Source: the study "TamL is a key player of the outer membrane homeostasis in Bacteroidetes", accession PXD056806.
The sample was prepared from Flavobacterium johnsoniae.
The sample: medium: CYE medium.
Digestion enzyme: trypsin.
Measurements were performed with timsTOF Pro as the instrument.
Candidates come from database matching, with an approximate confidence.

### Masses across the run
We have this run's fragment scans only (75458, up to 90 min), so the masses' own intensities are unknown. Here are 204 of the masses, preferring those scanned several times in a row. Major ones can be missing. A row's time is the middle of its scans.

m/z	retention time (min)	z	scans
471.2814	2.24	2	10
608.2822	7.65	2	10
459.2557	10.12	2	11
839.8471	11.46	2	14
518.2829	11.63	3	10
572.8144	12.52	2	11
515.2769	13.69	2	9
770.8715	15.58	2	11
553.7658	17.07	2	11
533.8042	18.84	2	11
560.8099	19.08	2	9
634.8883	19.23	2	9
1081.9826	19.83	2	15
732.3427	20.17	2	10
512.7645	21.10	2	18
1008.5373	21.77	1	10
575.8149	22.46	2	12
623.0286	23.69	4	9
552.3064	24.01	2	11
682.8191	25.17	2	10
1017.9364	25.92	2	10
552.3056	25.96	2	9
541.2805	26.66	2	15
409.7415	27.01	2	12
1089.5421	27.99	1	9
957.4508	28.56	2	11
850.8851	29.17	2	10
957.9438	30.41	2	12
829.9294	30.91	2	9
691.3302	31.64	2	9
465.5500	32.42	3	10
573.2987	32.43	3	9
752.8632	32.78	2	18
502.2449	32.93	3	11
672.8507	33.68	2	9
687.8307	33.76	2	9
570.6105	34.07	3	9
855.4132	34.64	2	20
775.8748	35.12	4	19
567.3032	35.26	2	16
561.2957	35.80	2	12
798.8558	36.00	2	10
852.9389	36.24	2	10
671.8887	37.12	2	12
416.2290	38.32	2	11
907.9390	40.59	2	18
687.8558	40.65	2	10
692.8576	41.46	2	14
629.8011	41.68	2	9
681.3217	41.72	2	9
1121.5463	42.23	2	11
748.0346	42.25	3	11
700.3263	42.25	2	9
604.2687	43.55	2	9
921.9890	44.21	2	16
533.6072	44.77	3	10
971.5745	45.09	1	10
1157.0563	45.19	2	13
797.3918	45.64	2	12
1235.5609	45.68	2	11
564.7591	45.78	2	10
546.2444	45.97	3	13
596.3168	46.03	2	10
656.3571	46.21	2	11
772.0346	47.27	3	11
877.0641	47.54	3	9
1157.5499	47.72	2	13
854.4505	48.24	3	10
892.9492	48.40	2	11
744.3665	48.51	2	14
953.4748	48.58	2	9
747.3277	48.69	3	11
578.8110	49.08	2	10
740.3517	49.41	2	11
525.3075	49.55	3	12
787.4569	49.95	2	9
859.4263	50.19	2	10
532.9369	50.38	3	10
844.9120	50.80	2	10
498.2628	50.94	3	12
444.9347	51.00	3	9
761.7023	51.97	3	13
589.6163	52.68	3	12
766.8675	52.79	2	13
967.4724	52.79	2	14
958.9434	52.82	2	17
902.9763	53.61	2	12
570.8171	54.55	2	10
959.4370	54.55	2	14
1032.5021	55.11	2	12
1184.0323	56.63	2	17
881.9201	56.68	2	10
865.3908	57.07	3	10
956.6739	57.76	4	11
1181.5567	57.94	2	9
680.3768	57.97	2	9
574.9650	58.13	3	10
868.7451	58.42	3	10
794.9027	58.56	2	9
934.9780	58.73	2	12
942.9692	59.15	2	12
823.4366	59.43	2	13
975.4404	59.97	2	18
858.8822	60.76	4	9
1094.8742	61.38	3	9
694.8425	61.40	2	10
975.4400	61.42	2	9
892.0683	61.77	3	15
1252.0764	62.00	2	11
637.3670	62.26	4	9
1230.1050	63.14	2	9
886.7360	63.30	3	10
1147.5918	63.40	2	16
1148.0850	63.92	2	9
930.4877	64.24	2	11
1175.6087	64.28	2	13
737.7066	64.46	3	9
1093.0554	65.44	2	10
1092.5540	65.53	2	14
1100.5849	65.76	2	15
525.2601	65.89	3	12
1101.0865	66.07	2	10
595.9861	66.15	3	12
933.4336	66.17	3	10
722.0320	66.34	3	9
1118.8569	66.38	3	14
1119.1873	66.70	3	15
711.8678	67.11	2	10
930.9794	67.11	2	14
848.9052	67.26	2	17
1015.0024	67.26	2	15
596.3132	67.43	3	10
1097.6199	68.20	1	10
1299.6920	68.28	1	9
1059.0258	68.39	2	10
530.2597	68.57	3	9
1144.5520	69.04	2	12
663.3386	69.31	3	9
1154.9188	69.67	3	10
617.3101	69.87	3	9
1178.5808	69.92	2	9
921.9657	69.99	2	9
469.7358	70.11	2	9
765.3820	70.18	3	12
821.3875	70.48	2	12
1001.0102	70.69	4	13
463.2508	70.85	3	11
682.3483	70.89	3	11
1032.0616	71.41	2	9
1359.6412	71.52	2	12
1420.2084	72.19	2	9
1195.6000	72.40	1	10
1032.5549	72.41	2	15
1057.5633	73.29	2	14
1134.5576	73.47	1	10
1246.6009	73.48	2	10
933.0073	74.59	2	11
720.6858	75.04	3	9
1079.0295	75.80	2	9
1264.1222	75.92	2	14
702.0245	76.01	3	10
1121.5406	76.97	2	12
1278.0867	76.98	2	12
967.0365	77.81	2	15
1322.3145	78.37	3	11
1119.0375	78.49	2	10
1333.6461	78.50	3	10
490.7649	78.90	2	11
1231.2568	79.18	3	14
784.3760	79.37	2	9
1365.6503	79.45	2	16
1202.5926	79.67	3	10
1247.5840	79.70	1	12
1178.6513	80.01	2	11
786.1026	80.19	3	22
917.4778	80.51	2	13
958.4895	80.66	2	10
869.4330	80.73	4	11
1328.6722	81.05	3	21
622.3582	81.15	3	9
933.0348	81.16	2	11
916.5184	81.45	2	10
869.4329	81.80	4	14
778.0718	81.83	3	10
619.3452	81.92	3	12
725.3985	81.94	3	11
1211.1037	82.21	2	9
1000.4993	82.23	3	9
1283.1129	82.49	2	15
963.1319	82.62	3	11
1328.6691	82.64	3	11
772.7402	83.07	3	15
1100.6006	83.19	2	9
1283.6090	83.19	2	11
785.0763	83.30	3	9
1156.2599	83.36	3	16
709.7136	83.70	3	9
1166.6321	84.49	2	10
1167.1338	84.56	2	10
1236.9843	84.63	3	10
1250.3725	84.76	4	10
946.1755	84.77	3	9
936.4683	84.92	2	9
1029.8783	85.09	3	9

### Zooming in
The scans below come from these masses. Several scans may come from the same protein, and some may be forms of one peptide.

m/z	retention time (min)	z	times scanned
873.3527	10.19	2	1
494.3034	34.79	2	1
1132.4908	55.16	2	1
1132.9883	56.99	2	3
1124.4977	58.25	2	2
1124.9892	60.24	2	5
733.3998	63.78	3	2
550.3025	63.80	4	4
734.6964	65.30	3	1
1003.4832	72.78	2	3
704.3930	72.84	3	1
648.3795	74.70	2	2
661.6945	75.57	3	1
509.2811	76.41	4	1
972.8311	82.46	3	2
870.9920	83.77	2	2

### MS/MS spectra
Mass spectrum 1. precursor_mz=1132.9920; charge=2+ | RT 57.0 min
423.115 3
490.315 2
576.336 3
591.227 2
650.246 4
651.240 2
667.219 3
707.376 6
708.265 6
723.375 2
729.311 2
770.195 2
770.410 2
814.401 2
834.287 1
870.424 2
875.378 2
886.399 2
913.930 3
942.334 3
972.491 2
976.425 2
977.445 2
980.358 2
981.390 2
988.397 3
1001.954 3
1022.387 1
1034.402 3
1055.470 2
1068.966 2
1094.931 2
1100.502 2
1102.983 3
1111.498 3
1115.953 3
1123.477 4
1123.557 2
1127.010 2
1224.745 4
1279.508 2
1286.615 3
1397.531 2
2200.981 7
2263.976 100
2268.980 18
Fragment ions: {"576.336": "y5", "707.376": "y6", "870.424": "y7", "913.930": "y16++", "667.219": "b5", "980.358": "b8", "834.287": "b7-H2O"}
Putative IDs:
#1 M(+15.99)MC(+57.02)LN(+0.98)GQQGEQTYMSTLQK - 50%
#2 MM(+15.99)C(+57.02)LN(+0.98)GQQGEQTYMSTLQK - 35%
Localization is not certain.

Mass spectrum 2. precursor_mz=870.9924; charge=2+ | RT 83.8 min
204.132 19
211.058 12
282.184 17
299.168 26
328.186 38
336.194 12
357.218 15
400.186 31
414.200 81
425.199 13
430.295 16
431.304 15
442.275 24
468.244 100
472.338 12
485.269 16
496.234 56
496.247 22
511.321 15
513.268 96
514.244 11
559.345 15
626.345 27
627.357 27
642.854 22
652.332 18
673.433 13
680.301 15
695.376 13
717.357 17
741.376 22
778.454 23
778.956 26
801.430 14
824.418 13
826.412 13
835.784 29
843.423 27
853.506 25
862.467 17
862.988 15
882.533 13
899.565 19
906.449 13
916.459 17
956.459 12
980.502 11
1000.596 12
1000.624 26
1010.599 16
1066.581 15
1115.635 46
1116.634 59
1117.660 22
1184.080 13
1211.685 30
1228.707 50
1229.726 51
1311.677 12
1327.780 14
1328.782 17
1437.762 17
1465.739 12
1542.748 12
Fragment ions: {"204.132": "y2", "430.295": "y4", "559.345": "y5", "899.565": "y8", "1000.596": "y9", "1115.635": "y10", "1228.707": "y11", "1327.780": "y12", "778.454": "y14++", "299.168": "b3", "414.200": "b4", "513.268": "b5", "626.345": "b6", "741.376": "b7", "956.459": "b9", "1311.677": "b12", "882.533": "y8-NH3", "1211.685": "y11-NH3", "496.234": "b5-NH3", "824.418": "b8-H2O", "485.269": "a5", "862.467": "parent-NH3++", "328.186": "internal IDV", "778.956": "y14++ isotope", "1116.634": "y10 isotope", "1328.782": "y12 isotope"}
Putative IDs:
#1 ANIDVLDTNLLELLGK - 99%

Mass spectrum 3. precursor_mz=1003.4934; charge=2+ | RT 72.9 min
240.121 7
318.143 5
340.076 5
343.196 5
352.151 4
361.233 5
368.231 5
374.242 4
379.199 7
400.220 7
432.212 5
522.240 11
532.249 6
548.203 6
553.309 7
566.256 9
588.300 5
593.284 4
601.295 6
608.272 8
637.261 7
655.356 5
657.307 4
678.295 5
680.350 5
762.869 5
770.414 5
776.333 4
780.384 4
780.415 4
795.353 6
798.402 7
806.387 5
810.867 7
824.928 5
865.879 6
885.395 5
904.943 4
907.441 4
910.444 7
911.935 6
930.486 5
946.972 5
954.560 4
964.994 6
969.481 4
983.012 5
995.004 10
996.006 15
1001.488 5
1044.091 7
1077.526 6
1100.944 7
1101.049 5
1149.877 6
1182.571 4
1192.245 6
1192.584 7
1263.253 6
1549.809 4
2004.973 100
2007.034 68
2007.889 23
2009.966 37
Fragment ions: {"608.272": "y5", "907.441": "y7", "1077.526": "y9", "946.972": "y17++", "343.196": "b3", "400.220": "b4", "601.295": "b6", "776.333": "y6-H2O", "798.402": "b8-NH3", "969.481": "b10-NH3", "995.004": "parent-NH3++"}
Putative IDs:
#1 LTQGNSTINGLLWSDMQK - 90%

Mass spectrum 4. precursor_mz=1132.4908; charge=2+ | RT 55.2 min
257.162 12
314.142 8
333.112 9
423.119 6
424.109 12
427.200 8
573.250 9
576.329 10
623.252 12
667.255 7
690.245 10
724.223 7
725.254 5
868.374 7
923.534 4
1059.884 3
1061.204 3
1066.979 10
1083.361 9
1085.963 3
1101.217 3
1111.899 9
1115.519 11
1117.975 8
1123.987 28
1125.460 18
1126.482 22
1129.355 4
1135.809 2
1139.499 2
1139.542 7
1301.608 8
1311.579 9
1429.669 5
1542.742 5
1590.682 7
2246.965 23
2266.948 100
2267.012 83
Fragment ions: {"576.329": "y5", "1301.608": "y11", "1429.669": "y12", "1066.979": "y18++", "423.119": "b3", "257.162": "y2-H2O", "690.245": "b6-NH3", "1123.987": "parent-NH3++"}
Putative IDs:
#1 MMC(+57.02)LNGQQGEQTYM(+15.99)STLQK - 90%

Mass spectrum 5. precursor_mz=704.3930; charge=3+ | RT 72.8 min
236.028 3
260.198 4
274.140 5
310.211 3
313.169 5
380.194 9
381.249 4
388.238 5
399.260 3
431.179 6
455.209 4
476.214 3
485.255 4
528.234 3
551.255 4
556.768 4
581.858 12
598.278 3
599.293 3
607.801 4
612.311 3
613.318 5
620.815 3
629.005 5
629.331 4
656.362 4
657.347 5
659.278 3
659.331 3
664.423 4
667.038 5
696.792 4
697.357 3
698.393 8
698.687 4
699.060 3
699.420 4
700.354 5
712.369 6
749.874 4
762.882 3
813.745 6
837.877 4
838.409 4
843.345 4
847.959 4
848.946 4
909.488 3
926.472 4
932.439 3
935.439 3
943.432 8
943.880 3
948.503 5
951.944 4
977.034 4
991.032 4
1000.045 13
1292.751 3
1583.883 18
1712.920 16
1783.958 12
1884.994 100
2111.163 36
Fragment ions: {"581.858": "y9++", "1583.883": "y12", "1712.920": "y13", "1783.958": "y14", "1884.994": "y15", "629.005": "y15+++", "399.260": "b4", "657.347": "b6", "388.238": "y6-NH3++", "847.959": "y13-H2O++", "991.032": "y16-NH3++", "310.211": "b3-H2O", "381.249": "b4-H2O", "698.393": "parent-H2O+++", "2111.163": "parent", "431.179": "internal TAEE"}
Putative IDs:
#1 LLTAEEYEKEIQLYLKK - 90%

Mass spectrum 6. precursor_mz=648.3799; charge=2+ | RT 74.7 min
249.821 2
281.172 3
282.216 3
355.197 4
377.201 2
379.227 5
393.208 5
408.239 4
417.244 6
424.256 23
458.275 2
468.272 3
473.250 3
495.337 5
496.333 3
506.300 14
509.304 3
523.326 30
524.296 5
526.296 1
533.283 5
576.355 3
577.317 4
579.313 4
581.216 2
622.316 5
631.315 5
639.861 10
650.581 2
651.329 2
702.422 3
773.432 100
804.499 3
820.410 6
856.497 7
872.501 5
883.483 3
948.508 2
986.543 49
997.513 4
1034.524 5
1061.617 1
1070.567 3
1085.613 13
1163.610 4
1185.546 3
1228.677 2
Fragment ions: {"773.432": "y7", "872.501": "y8", "424.256": "b4", "523.326": "b5", "526.296": "y10-NH3++", "506.300": "b5-NH3", "576.355": "b6-H2O", "639.861": "parent-NH3++"}
Putative IDs:
#1 INVPVAIFHGTK - 60%

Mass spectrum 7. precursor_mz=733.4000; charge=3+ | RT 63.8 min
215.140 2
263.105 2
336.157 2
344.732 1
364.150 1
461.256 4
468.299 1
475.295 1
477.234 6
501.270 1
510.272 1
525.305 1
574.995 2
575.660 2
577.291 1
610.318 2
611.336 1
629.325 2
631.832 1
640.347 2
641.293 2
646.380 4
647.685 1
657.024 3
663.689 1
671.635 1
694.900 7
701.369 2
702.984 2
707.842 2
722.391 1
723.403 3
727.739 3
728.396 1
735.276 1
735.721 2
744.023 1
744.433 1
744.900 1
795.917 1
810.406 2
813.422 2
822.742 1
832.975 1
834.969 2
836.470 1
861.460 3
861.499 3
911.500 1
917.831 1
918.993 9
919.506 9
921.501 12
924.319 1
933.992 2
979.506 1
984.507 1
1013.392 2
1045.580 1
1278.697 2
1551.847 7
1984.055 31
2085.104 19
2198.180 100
Fragment ions: {"610.318": "y5", "723.403": "y6", "921.501": "y8", "461.256": "y8++", "525.305": "y9++", "646.380": "y11++", "694.900": "y12++", "1551.847": "y13", "832.975": "y14++", "1984.055": "y17", "2085.104": "y18", "215.140": "b2", "477.234": "b4", "810.406": "b7", "918.993": "b16++", "629.325": "b6-H2O", "836.470": "b15-H2O++", "2198.180": "parent", "364.150": "internal TFD"}
Putative IDs:
#1 ITFDGLYPNKKPTITFNTK - 99%

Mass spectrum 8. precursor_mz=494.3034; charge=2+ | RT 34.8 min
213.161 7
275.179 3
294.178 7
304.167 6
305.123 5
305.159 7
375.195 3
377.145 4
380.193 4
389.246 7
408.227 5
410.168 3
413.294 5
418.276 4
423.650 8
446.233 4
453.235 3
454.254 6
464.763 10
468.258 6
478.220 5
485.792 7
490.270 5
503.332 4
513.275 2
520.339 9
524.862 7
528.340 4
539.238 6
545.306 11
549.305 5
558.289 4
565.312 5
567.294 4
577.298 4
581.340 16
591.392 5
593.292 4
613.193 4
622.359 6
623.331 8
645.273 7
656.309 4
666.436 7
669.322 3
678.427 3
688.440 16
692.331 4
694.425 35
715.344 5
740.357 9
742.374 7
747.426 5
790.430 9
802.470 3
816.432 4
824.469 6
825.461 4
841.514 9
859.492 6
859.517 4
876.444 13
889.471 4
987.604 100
Fragment ions: {"294.178": "y2", "520.339": "y4", "591.392": "y5", "688.440": "y6", "802.470": "y7", "859.492": "y8", "468.258": "b5", "581.340": "b6", "694.425": "b7", "503.332": "y4-NH3", "380.193": "b4-NH3", "824.469": "b8-NH3", "485.792": "parent-NH3++", "987.604": "parent"}
Putative IDs:
#1 KGNPALIFK - 99%

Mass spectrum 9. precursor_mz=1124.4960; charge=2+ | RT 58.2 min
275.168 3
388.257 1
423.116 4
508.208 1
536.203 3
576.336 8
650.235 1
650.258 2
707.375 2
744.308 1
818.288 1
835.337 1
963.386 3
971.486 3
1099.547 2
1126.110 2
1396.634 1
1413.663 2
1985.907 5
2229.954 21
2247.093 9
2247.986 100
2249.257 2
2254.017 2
Compared with scan 4, the neutral mass is about 15.99 Da lighter. Recurring here: scan 4's b3 and y5. Moved by the same mass: scan 4's y12 to 1413.663.
Fragment ions: {"275.168": "y2", "388.257": "y3", "576.336": "y5", "707.375": "y6", "971.486": "y8", "1099.547": "y9", "1413.663": "y12", "1985.907": "y17", "423.116": "b3", "536.203": "b4", "650.235": "b5", "835.337": "b7", "963.386": "b8", "1396.634": "y12-NH3", "818.288": "b7-NH3", "508.208": "a4", "2247.986": "parent"}
Putative IDs:
#1 MMC(+57.02)LNGQQGEQTYMSTLQK - 99%

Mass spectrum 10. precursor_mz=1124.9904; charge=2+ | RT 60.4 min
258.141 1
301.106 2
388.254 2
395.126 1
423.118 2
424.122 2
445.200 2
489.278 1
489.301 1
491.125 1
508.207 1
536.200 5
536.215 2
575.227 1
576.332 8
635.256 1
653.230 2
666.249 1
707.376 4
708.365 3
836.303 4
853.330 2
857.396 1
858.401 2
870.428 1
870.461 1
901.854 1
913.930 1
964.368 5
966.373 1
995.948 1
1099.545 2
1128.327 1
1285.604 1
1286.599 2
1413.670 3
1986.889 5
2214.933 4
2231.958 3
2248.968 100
Compared with scan 9, the neutral mass is about 0.99 Da heavier. Shared peaks include scan 9's b3, b4, y3, y5, y6, y9 and y12. Moved by the same mass: scan 9's b8 to 964.368, y17 to 1986.889.
Fragment ions: {"388.254": "y3", "489.301": "y4", "576.332": "y5", "707.376": "y6", "870.428": "y7", "1099.545": "y9", "1285.604": "y11", "1413.670": "y12", "857.396": "y15++", "913.930": "y16++", "1986.889": "y17", "423.118": "b3", "536.200": "b4", "836.303": "b7", "964.368": "b8", "258.141": "y2-NH3", "395.126": "a3", "508.207": "a4", "2248.968": "parent", "1286.599": "y11 isotope"}
Putative IDs:
#1 MMC(+57.02)LN(+0.98)GQQGEQTYMSTLQK - 90%
#2 MMC(+57.02)LNGQ(+0.98)QGEQTYMSTLQK - 10%
Localization is not certain.

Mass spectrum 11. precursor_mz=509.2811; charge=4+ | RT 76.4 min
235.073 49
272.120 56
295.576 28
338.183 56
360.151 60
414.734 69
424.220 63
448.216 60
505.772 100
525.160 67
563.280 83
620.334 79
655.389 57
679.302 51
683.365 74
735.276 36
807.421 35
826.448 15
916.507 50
Fragment ions: {"826.448": "y7", "505.772": "y9++", "563.280": "y10++", "360.151": "b3", "683.365": "b6"}
Putative IDs:
#1 FPDLPLIIDPSHITGDRK - 90%

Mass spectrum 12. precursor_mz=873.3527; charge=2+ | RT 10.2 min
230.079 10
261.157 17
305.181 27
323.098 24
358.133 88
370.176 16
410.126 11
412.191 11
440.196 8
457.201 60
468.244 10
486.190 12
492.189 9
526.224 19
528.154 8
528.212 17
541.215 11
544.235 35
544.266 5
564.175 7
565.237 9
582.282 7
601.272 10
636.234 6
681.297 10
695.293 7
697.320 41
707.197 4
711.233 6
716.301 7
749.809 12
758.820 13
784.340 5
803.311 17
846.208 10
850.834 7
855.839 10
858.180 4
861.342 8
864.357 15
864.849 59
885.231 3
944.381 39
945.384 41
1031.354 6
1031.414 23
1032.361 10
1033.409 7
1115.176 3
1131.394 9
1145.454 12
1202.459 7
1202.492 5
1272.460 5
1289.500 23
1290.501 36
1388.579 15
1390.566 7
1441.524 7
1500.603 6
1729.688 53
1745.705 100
Fragment ions: {"305.181": "y3", "468.244": "y4", "582.282": "y5", "697.320": "y6", "944.381": "y8", "1031.414": "y9", "1145.454": "y10", "1202.459": "y11", "1289.500": "y12", "1388.579": "y13", "758.820": "y14++", "230.079": "b2", "358.133": "b3", "457.201": "b4", "544.235": "b5", "1441.524": "b13", "1272.460": "y12-NH3", "749.809": "y14-H2O++", "526.224": "b5-H2O", "1032.361": "b10-NH3", "864.357": "parent-H2O++", "864.849": "parent-NH3++", "1745.705": "parent", "945.384": "y8 isotope", "1290.501": "y12 isotope"}
Putative IDs:
#1 DNQVSGNSSC(+57.02)N(+0.98)NYTGK - 85%
#2 DNQVSGNSSC(+57.02)NN(+0.98)YTGK - 15%
Localization is not certain.

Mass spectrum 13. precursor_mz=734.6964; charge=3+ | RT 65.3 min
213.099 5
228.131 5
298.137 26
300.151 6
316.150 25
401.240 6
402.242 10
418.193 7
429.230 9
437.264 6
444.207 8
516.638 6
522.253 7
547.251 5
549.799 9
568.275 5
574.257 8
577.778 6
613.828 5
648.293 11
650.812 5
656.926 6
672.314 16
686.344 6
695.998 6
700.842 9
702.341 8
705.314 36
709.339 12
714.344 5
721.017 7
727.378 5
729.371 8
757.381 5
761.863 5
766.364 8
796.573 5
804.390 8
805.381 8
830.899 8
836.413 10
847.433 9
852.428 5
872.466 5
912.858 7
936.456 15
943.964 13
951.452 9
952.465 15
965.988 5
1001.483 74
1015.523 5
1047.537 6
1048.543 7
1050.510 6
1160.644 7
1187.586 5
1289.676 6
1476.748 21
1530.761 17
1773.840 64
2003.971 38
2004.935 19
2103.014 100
Fragment ions: {"547.251": "y4", "648.293": "y5", "705.314": "y6", "804.390": "y7", "951.452": "y8", "1050.510": "y9", "1187.586": "y10", "709.339": "y12++", "1530.761": "y13", "1773.840": "y15", "943.964": "y16++", "1001.483": "y17++", "2103.014": "y18", "316.150": "b3", "429.230": "b4", "672.314": "b6", "757.381": "y13-NH3++", "298.137": "b3-H2O", "568.275": "b10-NH3++", "401.240": "a4", "444.207": "internal TDIN"}
Putative IDs:
#1 VTDINELETHVFVGTEENR - 99%

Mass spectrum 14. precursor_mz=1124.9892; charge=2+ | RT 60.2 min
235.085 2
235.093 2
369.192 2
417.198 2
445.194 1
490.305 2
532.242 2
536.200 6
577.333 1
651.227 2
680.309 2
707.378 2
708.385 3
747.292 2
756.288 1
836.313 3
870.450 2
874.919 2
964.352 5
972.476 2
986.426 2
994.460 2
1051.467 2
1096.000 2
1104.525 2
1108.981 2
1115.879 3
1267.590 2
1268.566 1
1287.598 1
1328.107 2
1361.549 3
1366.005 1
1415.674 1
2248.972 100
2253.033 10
The same precursor as scan 10 and at about the same time. Recurring here: that scan's b4, b7, b8 and y6.
Fragment ions: {"707.378": "y6", "870.450": "y7", "536.200": "b4", "651.227": "b5", "836.313": "b7", "964.352": "b8", "1267.590": "y11-H2O", "1268.566": "y11-NH3", "1361.549": "b12-H2O", "235.093": "a2", "2248.972": "parent"}
Putative IDs:
#1 MMC(+57.02)LN(+0.98)GQQGEQTYMSTLQK - 90%

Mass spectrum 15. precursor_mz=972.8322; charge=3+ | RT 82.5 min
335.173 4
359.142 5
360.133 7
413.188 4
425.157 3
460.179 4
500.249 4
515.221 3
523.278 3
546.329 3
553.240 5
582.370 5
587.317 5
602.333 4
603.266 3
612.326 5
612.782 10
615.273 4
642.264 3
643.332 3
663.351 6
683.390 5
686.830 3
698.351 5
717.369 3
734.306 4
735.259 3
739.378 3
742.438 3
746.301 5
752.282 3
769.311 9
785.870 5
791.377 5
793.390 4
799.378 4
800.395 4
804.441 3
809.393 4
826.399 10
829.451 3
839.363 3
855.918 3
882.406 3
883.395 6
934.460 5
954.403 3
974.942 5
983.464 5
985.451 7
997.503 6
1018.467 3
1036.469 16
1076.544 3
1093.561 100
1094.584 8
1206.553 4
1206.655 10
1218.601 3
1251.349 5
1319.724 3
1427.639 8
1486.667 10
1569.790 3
Fragment ions: -
Putative IDs: unknown

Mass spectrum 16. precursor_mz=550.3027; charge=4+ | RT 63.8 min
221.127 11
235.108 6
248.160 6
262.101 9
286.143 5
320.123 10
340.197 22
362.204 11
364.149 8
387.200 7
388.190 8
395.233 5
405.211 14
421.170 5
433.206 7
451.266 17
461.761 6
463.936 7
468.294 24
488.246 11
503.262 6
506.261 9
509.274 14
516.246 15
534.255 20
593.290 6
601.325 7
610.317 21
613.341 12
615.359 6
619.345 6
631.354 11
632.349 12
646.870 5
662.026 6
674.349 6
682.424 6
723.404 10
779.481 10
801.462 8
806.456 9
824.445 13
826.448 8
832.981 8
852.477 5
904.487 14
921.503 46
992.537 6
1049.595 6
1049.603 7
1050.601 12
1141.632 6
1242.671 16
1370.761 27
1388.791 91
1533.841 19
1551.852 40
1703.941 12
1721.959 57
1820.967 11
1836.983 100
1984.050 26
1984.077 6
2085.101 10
The same neutral mass as scan 7, at another charge and at about the same time. The peaks in common include scan 7's y5, y6, y8, y13, y14++, y17 and y18.
Fragment ions: {"248.160": "y2", "509.274": "y4", "610.317": "y5", "723.404": "y6", "824.445": "y7", "921.503": "y8", "1049.603": "y9", "1388.791": "y12", "1551.852": "y13", "832.981": "y14++", "1721.959": "y15", "1984.050": "y17", "992.537": "y17++", "662.026": "y17+++", "2085.101": "y18", "362.204": "b3", "534.255": "b5", "1836.983": "b16", "593.290": "y5-NH3", "904.487": "y8-NH3", "1370.761": "y12-H2O", "1533.841": "y13-H2O", "1703.941": "y15-H2O", "852.477": "y15-H2O++", "516.246": "b5-H2O", "506.261": "a5", "320.123": "internal FDG", "340.197": "internal PNK", "364.149": "internal TFD", "421.170": "internal TFDG", "433.206": "internal FDGL", "468.294": "internal PNKK", "503.262": "internal YPNK", "674.349": "internal PTITFN"}
Putative IDs:
#1 ITFDGLYPNKKPTITFNTK - 99%

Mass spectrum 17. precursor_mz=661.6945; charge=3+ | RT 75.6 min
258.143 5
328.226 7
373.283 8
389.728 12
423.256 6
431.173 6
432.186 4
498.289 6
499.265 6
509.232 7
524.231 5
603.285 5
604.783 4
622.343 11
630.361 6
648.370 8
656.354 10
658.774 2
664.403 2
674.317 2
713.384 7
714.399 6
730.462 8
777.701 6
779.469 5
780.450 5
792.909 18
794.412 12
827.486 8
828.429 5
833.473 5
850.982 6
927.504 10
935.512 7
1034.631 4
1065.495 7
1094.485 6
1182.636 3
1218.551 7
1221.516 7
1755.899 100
Fragment ions: {"423.256": "y3", "664.403": "y5", "1034.631": "y8", "792.909": "y12++", "828.429": "y13++", "935.512": "y15++", "328.226": "b3"}
Putative IDs:
#1 LLTAEEYEKEIQLYLK - 90%

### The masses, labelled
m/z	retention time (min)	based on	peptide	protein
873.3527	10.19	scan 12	DNQVSGNSSC(+57.02)N(+0.98)NYTGK (site uncertain)	DUF306 domain-containing protein (A5FAL0)
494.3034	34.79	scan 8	KGNPALIFK	Lycopene beta and epsilon cyclase (A5FLG7)
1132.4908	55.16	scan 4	MMC(+57.02)LNGQQGEQTYM(+15.99)STLQK	DUF306 domain-containing protein (A5FAL0)
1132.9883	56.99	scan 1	M(+15.99)MC(+57.02)LN(+0.98)GQQGEQTYMSTLQK (site uncertain)	DUF306 domain-containing protein (A5FAL0)
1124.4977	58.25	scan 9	MMC(+57.02)LNGQQGEQTYMSTLQK	DUF306 domain-containing protein (A5FAL0)
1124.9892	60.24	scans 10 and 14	MMC(+57.02)LN(+0.98)GQQGEQTYMSTLQK	DUF306 domain-containing protein (A5FAL0)
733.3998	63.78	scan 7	ITFDGLYPNKKPTITFNTK	DUF306 domain-containing protein (A5FAL0)
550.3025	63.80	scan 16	ITFDGLYPNKKPTITFNTK	DUF306 domain-containing protein (A5FAL0)
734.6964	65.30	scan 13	VTDINELETHVFVGTEENR	Lycopene beta and epsilon cyclase (A5FLG7)
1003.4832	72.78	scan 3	LTQGNSTINGLLWSDMQK	Peptidase family S33 (A5FM48)
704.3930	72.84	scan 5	LLTAEEYEKEIQLYLKK	Lycopene beta and epsilon cyclase (A5FLG7)
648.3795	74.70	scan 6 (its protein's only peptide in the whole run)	INVPVAIFHGTK (uncertain)	Alpha/beta hydrolase (A0A1J7CJX4), if the peptide is right (rests on one peptide)
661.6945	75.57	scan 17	LLTAEEYEKEIQLYLK	Lycopene beta and epsilon cyclase (A5FLG7)
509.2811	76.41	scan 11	FPDLPLIIDPSHITGDRK	chorismate mutase (A5FML3)
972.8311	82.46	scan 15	not assigned	-
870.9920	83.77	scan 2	ANIDVLDTNLLELLGK	chorismate mutase (A5FML3)

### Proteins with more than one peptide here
- Scans 1, 4, 7, 9, 10, 12, 14 and 16: 3 peptides of DUF306 domain-containing protein (Fjoh_4760, A5FAL0). These scans cover residues 46-80 and 99-117 of its 145 residues.
- Scans 2 and 11: 2 peptides of chorismate mutase (Fjoh_0514, A5FML3). These scans cover residues 192-209 and 278-293 of its 360 residues.
- Scans 5, 8, 13 and 17: 4 peptides of Lycopene beta and epsilon cyclase (Fjoh_0926, A5FLG7). These scans cover residues 121-139, 222-238 and 348-356 of its 389 residues.